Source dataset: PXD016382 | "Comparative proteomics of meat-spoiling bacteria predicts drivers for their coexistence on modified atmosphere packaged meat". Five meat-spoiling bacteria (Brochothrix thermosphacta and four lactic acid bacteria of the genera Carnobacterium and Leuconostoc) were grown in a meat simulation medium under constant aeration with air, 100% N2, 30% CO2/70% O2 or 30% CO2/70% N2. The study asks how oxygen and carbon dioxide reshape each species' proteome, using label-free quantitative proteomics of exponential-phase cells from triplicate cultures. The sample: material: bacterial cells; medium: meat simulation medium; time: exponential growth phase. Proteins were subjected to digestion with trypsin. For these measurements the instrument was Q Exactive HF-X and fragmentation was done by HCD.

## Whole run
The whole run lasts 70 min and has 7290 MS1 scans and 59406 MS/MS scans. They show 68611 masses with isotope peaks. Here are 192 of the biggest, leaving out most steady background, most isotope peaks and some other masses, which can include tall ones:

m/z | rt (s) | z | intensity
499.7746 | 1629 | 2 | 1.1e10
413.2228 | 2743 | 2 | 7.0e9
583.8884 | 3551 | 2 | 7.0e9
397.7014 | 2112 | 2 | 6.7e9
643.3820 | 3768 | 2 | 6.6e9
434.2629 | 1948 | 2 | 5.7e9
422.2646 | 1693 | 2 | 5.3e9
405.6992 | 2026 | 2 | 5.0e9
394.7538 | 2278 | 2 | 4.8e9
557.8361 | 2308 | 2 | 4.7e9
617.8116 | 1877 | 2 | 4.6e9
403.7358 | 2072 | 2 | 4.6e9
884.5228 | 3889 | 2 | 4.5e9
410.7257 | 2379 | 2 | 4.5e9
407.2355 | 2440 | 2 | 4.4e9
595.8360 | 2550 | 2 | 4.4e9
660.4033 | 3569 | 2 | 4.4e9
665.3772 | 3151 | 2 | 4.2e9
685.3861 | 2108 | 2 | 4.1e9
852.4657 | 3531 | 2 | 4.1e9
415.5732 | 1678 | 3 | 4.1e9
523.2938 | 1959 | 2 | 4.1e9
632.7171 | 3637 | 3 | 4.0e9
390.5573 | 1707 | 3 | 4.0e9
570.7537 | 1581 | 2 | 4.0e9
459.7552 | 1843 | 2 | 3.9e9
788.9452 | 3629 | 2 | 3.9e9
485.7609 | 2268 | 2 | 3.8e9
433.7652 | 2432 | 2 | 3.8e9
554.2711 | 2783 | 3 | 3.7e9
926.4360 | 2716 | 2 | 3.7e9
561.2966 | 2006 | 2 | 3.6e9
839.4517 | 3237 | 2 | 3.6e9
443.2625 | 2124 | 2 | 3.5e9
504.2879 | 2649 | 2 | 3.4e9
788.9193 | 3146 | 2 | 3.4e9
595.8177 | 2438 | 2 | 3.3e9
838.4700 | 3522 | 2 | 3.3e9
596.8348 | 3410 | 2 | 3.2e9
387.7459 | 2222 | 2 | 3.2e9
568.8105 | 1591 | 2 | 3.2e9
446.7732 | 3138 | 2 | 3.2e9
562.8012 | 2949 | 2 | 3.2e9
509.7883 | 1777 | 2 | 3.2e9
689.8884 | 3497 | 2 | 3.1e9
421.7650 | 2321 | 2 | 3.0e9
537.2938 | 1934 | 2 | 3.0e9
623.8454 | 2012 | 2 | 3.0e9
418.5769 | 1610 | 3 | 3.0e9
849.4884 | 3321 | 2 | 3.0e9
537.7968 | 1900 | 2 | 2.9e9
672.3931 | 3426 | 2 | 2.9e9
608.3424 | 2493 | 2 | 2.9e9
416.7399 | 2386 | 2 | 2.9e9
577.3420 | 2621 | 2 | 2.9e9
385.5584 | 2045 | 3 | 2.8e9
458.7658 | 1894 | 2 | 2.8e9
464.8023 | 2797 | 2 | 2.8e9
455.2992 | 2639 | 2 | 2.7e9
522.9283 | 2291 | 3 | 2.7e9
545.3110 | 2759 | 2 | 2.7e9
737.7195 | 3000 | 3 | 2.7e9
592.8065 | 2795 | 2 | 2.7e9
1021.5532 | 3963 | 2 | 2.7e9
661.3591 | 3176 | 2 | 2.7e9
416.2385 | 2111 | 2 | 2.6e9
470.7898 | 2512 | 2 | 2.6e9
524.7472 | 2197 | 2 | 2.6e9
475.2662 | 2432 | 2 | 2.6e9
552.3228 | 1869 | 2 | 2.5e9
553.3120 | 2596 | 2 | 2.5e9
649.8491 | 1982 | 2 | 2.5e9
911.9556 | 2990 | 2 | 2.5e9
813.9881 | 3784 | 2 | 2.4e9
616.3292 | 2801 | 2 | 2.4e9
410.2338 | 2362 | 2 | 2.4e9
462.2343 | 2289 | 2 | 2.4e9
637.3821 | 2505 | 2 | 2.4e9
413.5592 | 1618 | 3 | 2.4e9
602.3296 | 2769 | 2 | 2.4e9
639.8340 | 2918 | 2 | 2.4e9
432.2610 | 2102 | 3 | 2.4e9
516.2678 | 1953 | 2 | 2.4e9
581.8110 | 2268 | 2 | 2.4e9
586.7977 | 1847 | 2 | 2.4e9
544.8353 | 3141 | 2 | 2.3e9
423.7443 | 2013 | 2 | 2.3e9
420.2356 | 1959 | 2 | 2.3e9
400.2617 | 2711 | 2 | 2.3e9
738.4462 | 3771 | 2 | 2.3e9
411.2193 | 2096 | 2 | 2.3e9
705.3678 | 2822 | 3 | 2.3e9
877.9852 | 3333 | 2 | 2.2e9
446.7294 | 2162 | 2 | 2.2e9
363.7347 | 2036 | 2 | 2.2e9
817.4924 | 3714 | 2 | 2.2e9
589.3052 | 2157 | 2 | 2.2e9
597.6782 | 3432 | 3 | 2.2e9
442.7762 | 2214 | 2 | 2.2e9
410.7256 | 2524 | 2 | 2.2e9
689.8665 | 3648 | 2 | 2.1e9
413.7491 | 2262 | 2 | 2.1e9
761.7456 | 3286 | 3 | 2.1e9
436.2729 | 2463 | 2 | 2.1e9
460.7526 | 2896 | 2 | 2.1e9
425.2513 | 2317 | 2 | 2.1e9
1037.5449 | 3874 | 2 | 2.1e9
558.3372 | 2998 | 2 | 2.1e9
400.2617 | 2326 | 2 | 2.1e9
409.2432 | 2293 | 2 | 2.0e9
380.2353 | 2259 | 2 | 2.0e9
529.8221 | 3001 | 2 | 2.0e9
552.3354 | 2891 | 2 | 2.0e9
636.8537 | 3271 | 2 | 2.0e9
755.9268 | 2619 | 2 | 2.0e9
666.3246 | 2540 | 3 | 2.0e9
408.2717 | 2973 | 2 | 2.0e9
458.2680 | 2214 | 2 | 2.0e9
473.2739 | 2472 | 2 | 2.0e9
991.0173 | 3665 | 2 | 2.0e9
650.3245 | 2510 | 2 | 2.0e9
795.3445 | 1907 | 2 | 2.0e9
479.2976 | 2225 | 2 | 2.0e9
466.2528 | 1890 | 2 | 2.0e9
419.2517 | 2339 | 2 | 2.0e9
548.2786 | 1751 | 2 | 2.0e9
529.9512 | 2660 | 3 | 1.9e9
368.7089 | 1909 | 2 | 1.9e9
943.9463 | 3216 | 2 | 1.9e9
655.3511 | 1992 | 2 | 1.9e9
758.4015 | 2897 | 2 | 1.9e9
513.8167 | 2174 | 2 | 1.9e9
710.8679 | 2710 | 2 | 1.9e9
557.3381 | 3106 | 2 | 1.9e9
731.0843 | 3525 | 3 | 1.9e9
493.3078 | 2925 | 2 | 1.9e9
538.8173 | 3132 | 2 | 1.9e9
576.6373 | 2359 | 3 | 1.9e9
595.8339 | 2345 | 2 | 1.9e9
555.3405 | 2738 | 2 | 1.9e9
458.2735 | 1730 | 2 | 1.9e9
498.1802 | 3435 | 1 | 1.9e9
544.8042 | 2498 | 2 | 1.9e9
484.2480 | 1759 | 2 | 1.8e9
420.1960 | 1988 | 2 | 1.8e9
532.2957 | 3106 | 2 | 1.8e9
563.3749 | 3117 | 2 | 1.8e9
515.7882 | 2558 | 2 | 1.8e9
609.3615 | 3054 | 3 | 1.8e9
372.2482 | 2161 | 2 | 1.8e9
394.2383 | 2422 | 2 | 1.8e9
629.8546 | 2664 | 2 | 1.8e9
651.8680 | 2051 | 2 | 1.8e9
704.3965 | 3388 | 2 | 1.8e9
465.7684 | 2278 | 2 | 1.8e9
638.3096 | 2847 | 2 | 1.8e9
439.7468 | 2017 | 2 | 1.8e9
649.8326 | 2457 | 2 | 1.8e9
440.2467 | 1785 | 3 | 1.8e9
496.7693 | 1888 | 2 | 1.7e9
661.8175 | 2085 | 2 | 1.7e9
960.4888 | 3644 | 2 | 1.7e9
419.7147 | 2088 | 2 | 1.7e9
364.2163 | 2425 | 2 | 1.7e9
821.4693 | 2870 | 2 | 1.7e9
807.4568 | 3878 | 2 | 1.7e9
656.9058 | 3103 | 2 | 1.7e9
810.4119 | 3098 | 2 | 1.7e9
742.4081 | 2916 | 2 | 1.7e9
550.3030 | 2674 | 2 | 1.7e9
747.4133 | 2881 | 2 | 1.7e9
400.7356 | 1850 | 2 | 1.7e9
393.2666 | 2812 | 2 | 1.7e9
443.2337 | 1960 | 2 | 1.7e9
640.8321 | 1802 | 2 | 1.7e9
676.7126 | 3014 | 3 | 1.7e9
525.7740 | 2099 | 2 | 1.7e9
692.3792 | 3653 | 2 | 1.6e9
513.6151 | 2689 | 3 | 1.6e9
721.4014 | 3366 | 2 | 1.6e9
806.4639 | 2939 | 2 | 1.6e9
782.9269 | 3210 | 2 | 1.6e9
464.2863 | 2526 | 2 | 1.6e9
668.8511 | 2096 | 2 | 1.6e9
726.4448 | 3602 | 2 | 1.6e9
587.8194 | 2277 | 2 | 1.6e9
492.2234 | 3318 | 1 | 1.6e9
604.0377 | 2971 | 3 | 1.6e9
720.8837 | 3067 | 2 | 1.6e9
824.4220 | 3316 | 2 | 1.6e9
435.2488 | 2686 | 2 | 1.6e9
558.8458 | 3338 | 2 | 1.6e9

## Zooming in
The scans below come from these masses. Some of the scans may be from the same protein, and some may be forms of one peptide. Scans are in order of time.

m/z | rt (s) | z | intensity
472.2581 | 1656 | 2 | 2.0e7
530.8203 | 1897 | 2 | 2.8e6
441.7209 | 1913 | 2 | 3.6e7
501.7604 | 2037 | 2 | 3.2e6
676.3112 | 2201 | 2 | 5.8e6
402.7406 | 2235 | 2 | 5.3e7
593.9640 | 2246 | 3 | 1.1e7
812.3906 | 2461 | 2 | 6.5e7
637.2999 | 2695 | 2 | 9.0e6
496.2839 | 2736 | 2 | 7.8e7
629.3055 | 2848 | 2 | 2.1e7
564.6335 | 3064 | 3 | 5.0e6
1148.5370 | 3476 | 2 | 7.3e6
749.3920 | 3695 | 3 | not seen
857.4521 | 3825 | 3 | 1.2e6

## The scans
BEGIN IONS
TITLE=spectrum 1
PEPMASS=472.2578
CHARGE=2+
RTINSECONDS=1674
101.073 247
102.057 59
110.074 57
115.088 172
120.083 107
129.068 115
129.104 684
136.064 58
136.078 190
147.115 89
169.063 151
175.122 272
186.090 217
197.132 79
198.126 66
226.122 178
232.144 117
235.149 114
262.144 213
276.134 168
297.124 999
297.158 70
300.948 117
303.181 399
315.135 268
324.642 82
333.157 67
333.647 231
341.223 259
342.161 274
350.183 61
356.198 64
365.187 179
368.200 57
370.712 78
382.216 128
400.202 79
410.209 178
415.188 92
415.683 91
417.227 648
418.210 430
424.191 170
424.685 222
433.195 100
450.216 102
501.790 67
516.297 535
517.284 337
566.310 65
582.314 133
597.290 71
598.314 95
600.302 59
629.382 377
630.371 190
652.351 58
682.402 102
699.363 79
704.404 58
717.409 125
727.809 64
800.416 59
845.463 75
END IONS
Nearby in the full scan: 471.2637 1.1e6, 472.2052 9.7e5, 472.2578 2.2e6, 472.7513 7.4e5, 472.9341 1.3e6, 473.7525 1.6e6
Candidate: EGQLVNAGR (firm, 99%)
Ion assignments: imm Q at 101.073 | a1 at 102.057 | b2-H2O at 169.063 | y1 at 175.122 | y2 at 232.144 | b3-H2O at 297.124 | y3 at 303.181 | b3 at 315.135 | internal-QLV at 341.223 | y7-NH3++ at 370.712 | y4-NH3 at 400.202 | b4-H2O at 410.209 | y4 at 417.227 | y5 at 516.297 | y6 at 629.382

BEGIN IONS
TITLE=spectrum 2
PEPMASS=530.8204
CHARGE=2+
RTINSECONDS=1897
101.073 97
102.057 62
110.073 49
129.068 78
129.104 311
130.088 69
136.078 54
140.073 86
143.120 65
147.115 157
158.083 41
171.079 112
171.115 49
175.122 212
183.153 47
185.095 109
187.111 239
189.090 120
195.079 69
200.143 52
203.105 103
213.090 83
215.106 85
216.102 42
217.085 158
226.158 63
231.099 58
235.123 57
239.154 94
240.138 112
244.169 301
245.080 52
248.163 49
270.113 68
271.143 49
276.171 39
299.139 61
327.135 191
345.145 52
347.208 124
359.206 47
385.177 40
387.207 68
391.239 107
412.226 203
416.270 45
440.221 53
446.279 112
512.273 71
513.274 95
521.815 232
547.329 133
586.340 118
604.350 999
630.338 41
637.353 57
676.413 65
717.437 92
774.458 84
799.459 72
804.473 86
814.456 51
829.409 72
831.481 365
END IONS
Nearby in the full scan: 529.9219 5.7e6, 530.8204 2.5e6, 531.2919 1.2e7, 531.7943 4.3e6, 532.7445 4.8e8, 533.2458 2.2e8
Candidate: QKQTAIFPK (firm, 99%)
Ion assignments: a1 at 101.073 | y1-H2O at 129.104 | y1-NH3 at 130.088 | y1 at 147.115 | y2-H2O at 226.158 | b2-H2O at 239.154 | b2-NH3 at 240.138 | y2 at 244.169 | y3 at 391.239 | parent-H2O++ at 521.815 | y6 at 676.413 | b7-H2O at 799.459 | y7 at 804.473
Likely also present: ETGGIGTVATR, charge 2, m/z 531.29; its peaks: y1 at 175.122 | b2 at 231.099 | y2 at 276.171 | b4 at 345.145 | y3 at 347.208 | y4 at 446.279 | y5 at 547.329 | y6 at 604.350 | y7 at 717.437 | y8 at 774.458 | y9 at 831.481

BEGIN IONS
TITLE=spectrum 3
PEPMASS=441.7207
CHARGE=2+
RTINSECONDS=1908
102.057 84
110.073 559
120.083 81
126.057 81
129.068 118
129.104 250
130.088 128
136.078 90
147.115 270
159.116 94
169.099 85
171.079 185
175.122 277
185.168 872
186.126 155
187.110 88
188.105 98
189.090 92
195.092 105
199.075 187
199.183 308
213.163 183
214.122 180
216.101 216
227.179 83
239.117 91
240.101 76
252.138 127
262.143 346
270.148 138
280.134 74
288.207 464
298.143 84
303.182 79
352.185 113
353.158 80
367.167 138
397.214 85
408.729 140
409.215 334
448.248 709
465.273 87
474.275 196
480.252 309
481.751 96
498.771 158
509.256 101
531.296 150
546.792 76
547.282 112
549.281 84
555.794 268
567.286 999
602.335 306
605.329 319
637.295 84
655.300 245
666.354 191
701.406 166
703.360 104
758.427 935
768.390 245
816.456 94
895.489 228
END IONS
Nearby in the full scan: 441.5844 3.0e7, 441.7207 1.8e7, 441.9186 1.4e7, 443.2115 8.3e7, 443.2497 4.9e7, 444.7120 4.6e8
Candidate: ESVSAFDK (firm, 99%)
Ion assignments: a1 at 102.057 | imm F at 120.083 | y1-H2O at 129.104 | y1-NH3 at 130.088 | y1 at 147.115 | a2 at 189.090 | b2-H2O at 199.075 | y2 at 262.143 | b3-H2O at 298.143 | y3 at 409.215 | y4 at 480.252 | y5 at 567.286 | y6 at 666.354

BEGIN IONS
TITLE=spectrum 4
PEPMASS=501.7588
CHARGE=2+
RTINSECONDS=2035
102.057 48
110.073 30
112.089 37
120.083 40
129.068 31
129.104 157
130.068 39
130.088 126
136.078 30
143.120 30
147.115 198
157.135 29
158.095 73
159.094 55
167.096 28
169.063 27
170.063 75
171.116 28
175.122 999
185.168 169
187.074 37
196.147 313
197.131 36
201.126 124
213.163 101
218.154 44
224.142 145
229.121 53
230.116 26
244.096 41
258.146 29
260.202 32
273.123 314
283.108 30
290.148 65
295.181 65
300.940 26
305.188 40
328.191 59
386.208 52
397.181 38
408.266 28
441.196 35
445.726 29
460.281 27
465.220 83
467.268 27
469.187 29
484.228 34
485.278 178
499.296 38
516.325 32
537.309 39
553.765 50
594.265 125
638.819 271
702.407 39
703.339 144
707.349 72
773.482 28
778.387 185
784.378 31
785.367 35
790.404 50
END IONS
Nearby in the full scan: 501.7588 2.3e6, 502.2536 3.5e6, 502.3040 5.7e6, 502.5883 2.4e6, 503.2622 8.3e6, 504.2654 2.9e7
Candidate: (pyro)-QLALEC(cam)SAK (firm, 99%)
Ion assignments: imm E at 102.057 | y1-H2O at 129.104 | y1-NH3 at 130.088 | y1 at 147.115 | a2 at 197.131 | y2-NH3 at 201.126 | y2 at 218.154 | y3 at 305.188 | y4 at 465.220 | y5 at 594.265 | y6 at 707.349 | y7 at 778.387 | b7 at 785.367

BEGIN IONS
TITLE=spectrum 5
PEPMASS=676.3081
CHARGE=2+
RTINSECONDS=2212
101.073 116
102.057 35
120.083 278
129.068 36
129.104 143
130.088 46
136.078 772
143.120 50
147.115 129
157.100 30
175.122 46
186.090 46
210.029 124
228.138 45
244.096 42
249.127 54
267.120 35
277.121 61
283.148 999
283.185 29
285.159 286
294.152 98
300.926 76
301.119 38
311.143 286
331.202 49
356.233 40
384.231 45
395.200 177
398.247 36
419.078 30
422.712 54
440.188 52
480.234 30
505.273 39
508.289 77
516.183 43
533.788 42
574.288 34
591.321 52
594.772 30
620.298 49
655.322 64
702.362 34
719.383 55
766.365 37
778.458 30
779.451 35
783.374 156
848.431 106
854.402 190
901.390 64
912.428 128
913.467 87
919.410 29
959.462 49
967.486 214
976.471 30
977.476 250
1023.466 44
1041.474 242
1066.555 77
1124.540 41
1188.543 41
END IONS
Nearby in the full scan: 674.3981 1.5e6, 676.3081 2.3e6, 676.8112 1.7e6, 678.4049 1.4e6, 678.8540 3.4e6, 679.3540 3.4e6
Candidate: YFEEQM(ox)ITM(ox)K (firm, 99%)
Ion assignments: imm Q at 101.073 | imm E at 102.057 | imm F at 120.083 | y1-H2O at 129.104 | y1-NH3 at 130.088 | imm Y at 136.078 | y1 at 147.115 | internal-FE-CO at 249.127 | internal-FE at 277.121 | a2 at 283.148 | y2 at 294.152 | b2 at 311.143 | y3-CH4SO at 331.202 | y3 at 395.200 | b3 at 440.188 | y4 at 508.289 | y5-CH4SO at 591.321 | y9++ at 594.772 | y5 at 655.322 | y6-CH4SO at 719.383 | y6-NH3 at 766.365 | y7-CH4SO at 848.431 | y7 at 912.428 | y8-CH4SO at 977.476 | y8-H2O at 1023.466 | y8 at 1041.474 | y9-CH4SO at 1124.540 | y9 at 1188.543

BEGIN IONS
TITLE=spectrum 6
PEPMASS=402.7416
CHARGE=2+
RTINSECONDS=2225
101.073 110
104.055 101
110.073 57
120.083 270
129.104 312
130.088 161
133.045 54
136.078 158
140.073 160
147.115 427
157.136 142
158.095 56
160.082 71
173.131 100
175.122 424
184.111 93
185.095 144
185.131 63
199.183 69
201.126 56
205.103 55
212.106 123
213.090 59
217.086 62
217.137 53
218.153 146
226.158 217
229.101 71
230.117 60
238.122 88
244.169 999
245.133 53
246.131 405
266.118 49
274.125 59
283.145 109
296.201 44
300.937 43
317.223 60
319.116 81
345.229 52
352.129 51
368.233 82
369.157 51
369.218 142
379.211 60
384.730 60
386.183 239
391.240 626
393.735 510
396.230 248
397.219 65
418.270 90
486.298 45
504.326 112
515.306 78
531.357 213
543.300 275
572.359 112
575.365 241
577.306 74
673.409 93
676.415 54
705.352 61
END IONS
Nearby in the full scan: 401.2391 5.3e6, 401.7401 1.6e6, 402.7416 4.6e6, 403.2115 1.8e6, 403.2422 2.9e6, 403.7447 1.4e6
Against scan 2, the neutral mass is about 256.16 Da lighter. Shared peaks include scan 2's y1, y2, y3 and y6.
Candidate: QTAIFPK (firm, 99%)
Ion assignments: a1 at 101.073 | imm F at 120.083 | y1-H2O at 129.104 | y1-NH3 at 130.088 | y1 at 147.115 | internal-AI-CO at 157.136 | internal-AI at 185.131 | b2-H2O at 212.106 | b2-NH3 at 213.090 | internal-FP-CO at 217.137 | y2-H2O at 226.158 | b2 at 230.117 | y2 at 244.169 | internal-FP at 245.133 | b3-H2O at 283.145 | y3 at 391.240 | parent-H2O++ at 393.735 | b4-H2O at 396.230 | y4 at 504.326 | b5-H2O at 543.300 | y5 at 575.365 | y6 at 676.415

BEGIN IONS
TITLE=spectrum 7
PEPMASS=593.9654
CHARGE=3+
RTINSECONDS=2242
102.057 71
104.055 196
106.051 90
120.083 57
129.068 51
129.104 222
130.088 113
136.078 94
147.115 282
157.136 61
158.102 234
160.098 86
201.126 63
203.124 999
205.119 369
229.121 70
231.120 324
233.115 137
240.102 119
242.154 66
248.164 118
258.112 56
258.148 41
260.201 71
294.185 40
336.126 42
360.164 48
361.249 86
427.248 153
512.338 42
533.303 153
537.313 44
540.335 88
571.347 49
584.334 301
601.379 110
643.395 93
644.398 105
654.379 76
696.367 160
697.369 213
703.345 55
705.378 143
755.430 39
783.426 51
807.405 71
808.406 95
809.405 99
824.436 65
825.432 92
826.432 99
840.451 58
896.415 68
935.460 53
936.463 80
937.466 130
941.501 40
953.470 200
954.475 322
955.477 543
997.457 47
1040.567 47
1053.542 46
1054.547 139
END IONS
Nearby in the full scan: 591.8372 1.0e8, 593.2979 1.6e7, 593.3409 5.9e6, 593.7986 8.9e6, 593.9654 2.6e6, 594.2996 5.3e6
Candidate: RGVNLNETDENYDIK (firm, 99%)
Ion assignments: imm E at 102.057 | y1-H2O at 129.104 | y1-NH3 at 130.088 | imm Y at 136.078 | y1 at 147.115 | b4-H2O++ at 205.119 | y2 at 260.201 | b4 at 427.248 | a5 at 512.338 | b5 at 540.335 | b6 at 654.379 | a7 at 755.430 | b7 at 783.426 | y7 at 896.415 | y8 at 997.457

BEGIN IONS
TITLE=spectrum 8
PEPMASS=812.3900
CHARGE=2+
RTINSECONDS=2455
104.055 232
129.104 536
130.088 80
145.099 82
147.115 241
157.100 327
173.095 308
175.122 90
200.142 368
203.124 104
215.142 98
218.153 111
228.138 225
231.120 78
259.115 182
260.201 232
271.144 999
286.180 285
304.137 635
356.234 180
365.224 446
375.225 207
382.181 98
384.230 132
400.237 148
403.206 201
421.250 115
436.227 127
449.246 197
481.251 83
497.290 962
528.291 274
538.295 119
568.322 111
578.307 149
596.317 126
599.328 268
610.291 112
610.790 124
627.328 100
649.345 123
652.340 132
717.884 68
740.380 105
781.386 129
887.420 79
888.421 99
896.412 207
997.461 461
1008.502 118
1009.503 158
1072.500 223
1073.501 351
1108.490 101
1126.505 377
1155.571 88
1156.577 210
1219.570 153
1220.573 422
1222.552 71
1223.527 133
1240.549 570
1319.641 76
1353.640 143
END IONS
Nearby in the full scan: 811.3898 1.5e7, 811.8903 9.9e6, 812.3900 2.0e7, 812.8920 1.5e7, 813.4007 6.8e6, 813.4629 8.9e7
Compared with scan 7, the neutral mass is about 156.11 Da lighter. The peaks in common include scan 7's y1, y2, y7 and y8. Moved by the same mass: that scan's b4 to 271.144 (b3 here), b5 to 384.230 (b4 here).
Candidate: GVNLNETDENYDIK (firm, 99%)
Ion assignments: a2 at 129.104 | y1-NH3 at 130.088 | y1 at 147.115 | b2 at 157.100 | y2 at 260.201 | b3 at 271.144 | a4 at 356.234 | y3 at 375.225 | b4 at 384.230 | b5-NH3 at 481.251 | y4 at 538.295 | b6-NH3 at 610.291 | y5 at 652.340 | y6 at 781.386 | y7 at 896.412 | y8 at 997.461 | y9-H2O at 1108.490 | y9 at 1126.505 | y10-NH3 at 1223.527 | y10 at 1240.549 | y11 at 1353.640
Likely also present: TAMVFGQM(ox)NEPPGAR, charge 2, m/z 811.39; its peaks: b2 at 173.095 | y1 at 175.122 | b3 at 304.137 | y4 at 400.237 | b4 at 403.206 | y5 at 497.290 | y7 at 740.380 | y8 at 887.420 | y10 at 1072.500 | y11 at 1219.570

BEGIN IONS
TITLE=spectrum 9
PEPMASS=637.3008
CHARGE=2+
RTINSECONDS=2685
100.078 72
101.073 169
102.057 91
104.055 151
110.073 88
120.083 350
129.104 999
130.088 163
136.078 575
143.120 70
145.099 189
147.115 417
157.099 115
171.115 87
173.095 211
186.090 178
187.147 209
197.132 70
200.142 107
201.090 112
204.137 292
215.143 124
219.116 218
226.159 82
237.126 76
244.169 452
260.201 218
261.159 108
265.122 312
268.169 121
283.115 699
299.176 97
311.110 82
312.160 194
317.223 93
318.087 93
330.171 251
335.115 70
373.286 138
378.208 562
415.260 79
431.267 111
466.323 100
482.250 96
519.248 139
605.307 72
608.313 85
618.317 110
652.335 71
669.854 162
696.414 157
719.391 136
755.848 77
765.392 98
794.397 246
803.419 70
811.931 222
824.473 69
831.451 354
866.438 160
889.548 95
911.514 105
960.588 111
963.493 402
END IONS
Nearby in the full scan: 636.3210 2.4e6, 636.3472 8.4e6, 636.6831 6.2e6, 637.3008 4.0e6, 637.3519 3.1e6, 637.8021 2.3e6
Candidate: M(ox)YPDVLNYDK (good, 90%)
Ion assignments: imm M at 104.055 | y1-H2O at 129.104 | y1-NH3 at 130.088 | imm Y at 136.078 | y1 at 147.115 | a2 at 283.115 | b2 at 311.110 | internal-PDV at 312.160 | y8++ at 482.250 | y5 at 652.335 | y7 at 866.438 | y8 at 963.493
Likely also present: RPVITEQSMTFVEENK, charge 3, m/z 636.66; its peaks: y2 at 261.159 | b4 at 466.323 | y4 at 519.248 | y5 at 618.317 | b6 at 696.414 | y6 at 765.392 | b7 at 824.473 | b8 at 911.514

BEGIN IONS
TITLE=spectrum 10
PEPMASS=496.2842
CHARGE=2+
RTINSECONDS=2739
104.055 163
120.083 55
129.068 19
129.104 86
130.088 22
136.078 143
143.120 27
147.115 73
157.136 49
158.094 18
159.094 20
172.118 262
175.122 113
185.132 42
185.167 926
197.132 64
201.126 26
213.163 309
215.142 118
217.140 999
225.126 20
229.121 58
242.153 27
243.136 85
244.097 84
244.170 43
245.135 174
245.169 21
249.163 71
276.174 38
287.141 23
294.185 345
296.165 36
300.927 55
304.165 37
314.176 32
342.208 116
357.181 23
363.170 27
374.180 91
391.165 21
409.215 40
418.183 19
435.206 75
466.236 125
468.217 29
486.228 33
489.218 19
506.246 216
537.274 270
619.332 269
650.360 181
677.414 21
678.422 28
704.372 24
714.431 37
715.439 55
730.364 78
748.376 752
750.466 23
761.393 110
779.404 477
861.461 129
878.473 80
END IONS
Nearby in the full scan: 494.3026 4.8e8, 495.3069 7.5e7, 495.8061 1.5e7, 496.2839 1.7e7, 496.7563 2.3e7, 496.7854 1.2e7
Candidate: LVEIAGDFK (firm, 99%)
Ion assignments: imm F at 120.083 | y1-H2O at 129.104 | y1-NH3 at 130.088 | y1 at 147.115 | a2 at 185.167 | b2 at 213.163 | internal-IAG at 242.153 | internal-AGD at 244.097 | y2-H2O at 276.174 | y2 at 294.185 | internal-EIA-H2O at 296.165 | internal-EIA at 314.176 | b3 at 342.208 | internal-IAGD at 357.181 | internal-AGDF at 391.165 | y3 at 409.215 | y4 at 466.236 | y5 at 537.274 | y6 at 650.360 | y7-H2O at 761.393 | y7 at 779.404 | y8 at 878.473

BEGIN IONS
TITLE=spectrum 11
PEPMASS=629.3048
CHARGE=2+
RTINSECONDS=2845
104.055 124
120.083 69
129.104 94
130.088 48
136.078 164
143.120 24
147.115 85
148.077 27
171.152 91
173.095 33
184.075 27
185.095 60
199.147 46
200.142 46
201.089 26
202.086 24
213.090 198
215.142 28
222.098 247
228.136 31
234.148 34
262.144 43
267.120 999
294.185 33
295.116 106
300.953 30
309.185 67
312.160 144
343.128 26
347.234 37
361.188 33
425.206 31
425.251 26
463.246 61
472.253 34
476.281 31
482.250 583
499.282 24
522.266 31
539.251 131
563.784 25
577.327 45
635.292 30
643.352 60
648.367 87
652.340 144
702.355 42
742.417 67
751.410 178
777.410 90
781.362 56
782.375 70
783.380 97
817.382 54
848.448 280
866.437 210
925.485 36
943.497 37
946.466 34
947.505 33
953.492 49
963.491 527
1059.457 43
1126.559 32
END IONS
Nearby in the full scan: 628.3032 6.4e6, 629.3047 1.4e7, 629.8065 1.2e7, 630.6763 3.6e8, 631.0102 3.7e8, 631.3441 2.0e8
Compared with scan 9, this peptide measures about 15.99 Da lighter. The peaks in common include that scan's y1, y5, y7, y8 and y8++. Moved by the same mass: that scan's b2 to 295.116.
Candidate: MYPDVLNYDK (firm, 99%)
Ion assignments: imm M at 104.055 | y1-H2O at 129.104 | y1-NH3 at 130.088 | imm Y at 136.078 | y1 at 147.115 | internal-PD-CO at 185.095 | internal-LN-CO at 200.142 | internal-PD at 213.090 | internal-LN at 228.136 | y2 at 262.144 | a2 at 267.120 | b2 at 295.116 | internal-PDV at 312.160 | y3 at 425.206 | y8++ at 482.250 | y4 at 539.251 | y9++ at 563.784 | y5 at 652.340 | internal-PDVLNY at 702.355 | y6 at 751.410 | y7 at 866.437 | y8-NH3 at 946.466 | y8 at 963.491 | y9 at 1126.559

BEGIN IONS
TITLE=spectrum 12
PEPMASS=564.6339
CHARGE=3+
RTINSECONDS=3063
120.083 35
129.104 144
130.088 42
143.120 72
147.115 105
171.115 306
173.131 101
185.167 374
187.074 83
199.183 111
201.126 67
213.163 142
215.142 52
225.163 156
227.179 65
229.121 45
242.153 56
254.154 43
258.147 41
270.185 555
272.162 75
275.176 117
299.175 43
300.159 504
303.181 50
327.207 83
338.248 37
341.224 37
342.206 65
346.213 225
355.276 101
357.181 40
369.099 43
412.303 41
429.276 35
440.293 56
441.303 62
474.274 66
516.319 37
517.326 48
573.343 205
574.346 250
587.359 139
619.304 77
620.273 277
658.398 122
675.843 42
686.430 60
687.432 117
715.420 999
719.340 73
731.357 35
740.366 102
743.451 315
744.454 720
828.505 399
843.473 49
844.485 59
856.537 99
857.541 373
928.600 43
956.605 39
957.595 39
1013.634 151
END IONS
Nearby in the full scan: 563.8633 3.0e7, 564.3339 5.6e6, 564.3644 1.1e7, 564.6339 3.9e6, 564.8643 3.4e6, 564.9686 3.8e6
Candidate: LVEIAGDFKVPMGC(cam)R (good, 90%)
Ion assignments: imm F at 120.083 | a2 at 185.167 | b2 at 213.163 | b3 at 342.206 | y11++ at 619.304 | y5 at 620.273 | y12++ at 675.843 | y6 at 719.340 | y13-H2O++ at 731.357 | y13++ at 740.366
Likely also present: IGVIGLGGIAQK, charge 2, m/z 563.36; its peaks: y1 at 147.115 | b2 at 171.115 | b3 at 270.185 | y2 at 275.176 | y3 at 346.213 | b5 at 440.293 | y5 at 516.319 | y6 at 573.343 | y7 at 686.430 | y8 at 743.451 | y9 at 856.537

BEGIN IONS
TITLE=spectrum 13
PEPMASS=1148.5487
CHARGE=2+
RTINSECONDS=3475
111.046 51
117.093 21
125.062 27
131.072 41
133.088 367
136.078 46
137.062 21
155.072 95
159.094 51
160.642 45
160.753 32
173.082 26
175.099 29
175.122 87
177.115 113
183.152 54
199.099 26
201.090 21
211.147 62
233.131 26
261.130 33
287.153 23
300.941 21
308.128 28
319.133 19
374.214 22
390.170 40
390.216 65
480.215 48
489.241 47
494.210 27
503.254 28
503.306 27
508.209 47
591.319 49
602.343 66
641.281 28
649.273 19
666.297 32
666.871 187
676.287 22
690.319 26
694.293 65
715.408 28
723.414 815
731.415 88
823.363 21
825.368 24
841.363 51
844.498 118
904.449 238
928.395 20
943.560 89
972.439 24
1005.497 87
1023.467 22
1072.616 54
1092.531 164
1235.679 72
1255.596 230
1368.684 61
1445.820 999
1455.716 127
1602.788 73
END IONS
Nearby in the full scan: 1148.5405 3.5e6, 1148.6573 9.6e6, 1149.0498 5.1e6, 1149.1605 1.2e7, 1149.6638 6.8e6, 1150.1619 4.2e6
Candidate: AESGYWFSIYSTPSESLTDR (good, 90%)
Ion assignments: imm Y at 136.078 | imm W at 159.094 | y1 at 175.122 | b2 at 201.090 | internal-SGY at 308.128 | a5 at 480.215 | internal-SGYW at 494.210 | b5 at 508.209 | y5 at 591.319 | a6 at 666.297 | b6-H2O at 676.287 | b6 at 694.293 | b7 at 841.363 | y8 at 904.449 | b8 at 928.395 | y9 at 1005.497 | b9-H2O at 1023.467 | y10 at 1092.531 | y11 at 1255.596 | y12 at 1368.684 | y13 at 1455.716 | y14 at 1602.788

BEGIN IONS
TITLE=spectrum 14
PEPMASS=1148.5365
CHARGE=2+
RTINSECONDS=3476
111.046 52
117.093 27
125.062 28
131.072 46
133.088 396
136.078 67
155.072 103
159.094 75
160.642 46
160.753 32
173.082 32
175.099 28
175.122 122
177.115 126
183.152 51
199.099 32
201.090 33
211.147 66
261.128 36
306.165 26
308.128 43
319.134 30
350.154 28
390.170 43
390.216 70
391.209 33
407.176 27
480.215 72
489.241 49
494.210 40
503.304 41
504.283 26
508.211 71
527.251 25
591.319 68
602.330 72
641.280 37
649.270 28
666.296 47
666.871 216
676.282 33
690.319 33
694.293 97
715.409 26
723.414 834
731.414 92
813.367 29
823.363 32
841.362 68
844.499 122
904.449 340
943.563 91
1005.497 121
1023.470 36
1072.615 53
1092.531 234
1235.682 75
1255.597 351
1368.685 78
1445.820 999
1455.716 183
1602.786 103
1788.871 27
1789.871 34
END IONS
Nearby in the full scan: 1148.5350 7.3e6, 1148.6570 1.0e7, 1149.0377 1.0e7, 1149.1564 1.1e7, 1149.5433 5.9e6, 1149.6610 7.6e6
Same precursor as scan 13 and at about the same time. Shared peaks include that scan's y5, y8, y9, y10, y11, y12, y13 and y14.
Candidate: AESGYWFSIYSTPSESLTDR (firm, 99%)
Ion assignments: imm Y at 136.078 | imm W at 159.094 | y1 at 175.122 | b2 at 201.090 | internal-SGY at 308.128 | internal-GYW at 407.176 | a5 at 480.215 | internal-SGYW at 494.210 | y4 at 504.283 | b5 at 508.211 | y5 at 591.319 | a6 at 666.296 | b6-H2O at 676.282 | b6 at 694.293 | a7 at 813.367 | b7 at 841.362 | y8 at 904.449 | y9 at 1005.497 | b9-H2O at 1023.470 | y10 at 1092.531 | y11 at 1255.597 | y12 at 1368.685 | y13 at 1455.716 | y14 at 1602.786 | y15 at 1788.871 | y15 M+1 at 1789.871

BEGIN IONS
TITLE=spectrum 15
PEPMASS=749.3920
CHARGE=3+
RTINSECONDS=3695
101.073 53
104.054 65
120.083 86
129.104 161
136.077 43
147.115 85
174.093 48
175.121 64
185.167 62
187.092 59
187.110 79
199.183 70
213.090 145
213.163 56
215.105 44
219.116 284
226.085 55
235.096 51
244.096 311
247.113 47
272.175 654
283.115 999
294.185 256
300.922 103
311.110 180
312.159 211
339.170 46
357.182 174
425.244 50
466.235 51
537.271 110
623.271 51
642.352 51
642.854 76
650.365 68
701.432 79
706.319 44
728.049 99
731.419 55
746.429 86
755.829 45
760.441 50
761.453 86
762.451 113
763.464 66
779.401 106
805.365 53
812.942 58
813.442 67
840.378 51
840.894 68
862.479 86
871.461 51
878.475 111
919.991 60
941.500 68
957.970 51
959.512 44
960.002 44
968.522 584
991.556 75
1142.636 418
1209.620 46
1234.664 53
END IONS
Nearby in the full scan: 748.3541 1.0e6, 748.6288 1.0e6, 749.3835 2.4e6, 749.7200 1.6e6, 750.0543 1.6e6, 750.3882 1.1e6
Against scan 9, this peptide measures about 972.57 Da heavier. The peaks in common include scan 9's b2 and y1. Shifted by that mass, divided by the ion's charge: that scan's y8++ to 968.522 (y17++ here).
Candidate: M(ox)YPDVLNYDKLVEIAGDFK (good, 90%)
Ion assignments: imm M at 104.054 | imm F at 120.083 | y1-H2O at 129.104 | imm Y at 136.077 | y1 at 147.115 | internal-AGD at 244.096 | a2 at 283.115 | y2 at 294.185 | b2 at 311.110 | internal-PDV at 312.159 | internal-IAGD at 357.182 | internal-PDVL at 425.244 | y4 at 466.235 | y5 at 537.271 | y6 at 650.365 | parent-CH4SO+++ at 728.049 | y7 at 779.401 | y14++ at 812.942 | y14++ M+1 at 813.442 | y15++ at 862.479 | y8 at 878.475 | y16++ at 919.991 | y17-H2O++ at 959.512 | y17-NH3++ at 960.002 | y17++ at 968.522 | y9 at 991.556

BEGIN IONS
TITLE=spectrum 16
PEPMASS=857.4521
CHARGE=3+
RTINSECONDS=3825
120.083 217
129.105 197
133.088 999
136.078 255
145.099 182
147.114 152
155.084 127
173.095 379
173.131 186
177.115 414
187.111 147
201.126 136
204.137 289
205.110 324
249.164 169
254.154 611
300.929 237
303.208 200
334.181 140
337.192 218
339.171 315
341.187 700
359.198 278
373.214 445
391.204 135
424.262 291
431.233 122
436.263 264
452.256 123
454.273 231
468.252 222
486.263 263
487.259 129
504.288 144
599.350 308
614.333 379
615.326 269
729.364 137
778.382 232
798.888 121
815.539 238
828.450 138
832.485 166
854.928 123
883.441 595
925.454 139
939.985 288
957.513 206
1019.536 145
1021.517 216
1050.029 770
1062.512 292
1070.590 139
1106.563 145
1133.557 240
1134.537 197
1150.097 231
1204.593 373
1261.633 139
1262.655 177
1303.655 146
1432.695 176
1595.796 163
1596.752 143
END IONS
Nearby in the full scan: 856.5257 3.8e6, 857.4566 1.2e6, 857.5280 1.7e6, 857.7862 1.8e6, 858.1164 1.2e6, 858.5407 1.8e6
Candidate: ATVSIGYIGLYEVAAHFYGANPEK (firm, 99%)
Ion assignments: imm F at 120.083 | y1-H2O at 129.105 | imm Y at 136.078 | a2 at 145.099 | y1 at 147.114 | b2-H2O at 155.084 | b2 at 173.095 | internal-TV-CO at 173.131 | y3++ at 187.111 | internal-TV at 201.126 | b3-H2O at 254.154 | internal-IGY at 334.181 | b4-H2O at 341.187 | b4 at 359.198 | y3 at 373.214 | internal-GYIG at 391.204 | b5-H2O at 454.273 | y4 at 487.259 | y6 at 615.326 | y7 at 778.382 | y15++ at 854.928 | y16++ at 883.441 | y8 at 925.454 | y17++ at 939.985 | y18++ at 1021.517 | y19++ at 1050.029 | y9 at 1062.512 | y20++ at 1106.563 | y10 at 1133.557 | y21++ at 1150.097 | y11 at 1204.593 | y12 at 1303.655 | y13 at 1432.695

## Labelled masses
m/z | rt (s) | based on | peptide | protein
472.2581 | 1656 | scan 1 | EGQLVNAGR | nrdD
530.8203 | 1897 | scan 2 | QKQTAIFPK | nrdD
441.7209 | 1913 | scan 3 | ESVSAFDK | nrdD
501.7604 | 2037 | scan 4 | (pyro)-QLALEC(cam)SAK | nrdD
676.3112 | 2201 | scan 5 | YFEEQM(ox)ITM(ox)K | nrdD
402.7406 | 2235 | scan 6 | QTAIFPK | nrdD
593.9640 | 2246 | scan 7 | RGVNLNETDENYDIK | nrdD
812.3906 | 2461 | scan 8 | GVNLNETDENYDIK | nrdD
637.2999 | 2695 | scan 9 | M(ox)YPDVLNYDK | nrdD
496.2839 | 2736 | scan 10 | LVEIAGDFK | nrdD
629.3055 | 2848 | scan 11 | MYPDVLNYDK | nrdD
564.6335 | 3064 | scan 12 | LVEIAGDFKVPMGC(cam)R | nrdD
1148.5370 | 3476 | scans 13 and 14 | AESGYWFSIYSTPSESLTDR | nrdD
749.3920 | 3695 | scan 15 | M(ox)YPDVLNYDKLVEIAGDFK | nrdD
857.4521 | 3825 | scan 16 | ATVSIGYIGLYEVAAHFYGANPEK | nrdD

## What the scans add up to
- Scans 1, 2, 3, 4, 5, 6, 7, 8, 9, 10, 11, 12, 13, 14, 15 and 16: 14 peptides of Anaerobic ribonucleoside-triphosphate reductase (nrdD, A0A291BWD3). These scans cover residues 233-241, 248-271, 273-297, 307-315, 342-351, 397-420, 444-463 and 494-501 of its 623 residues.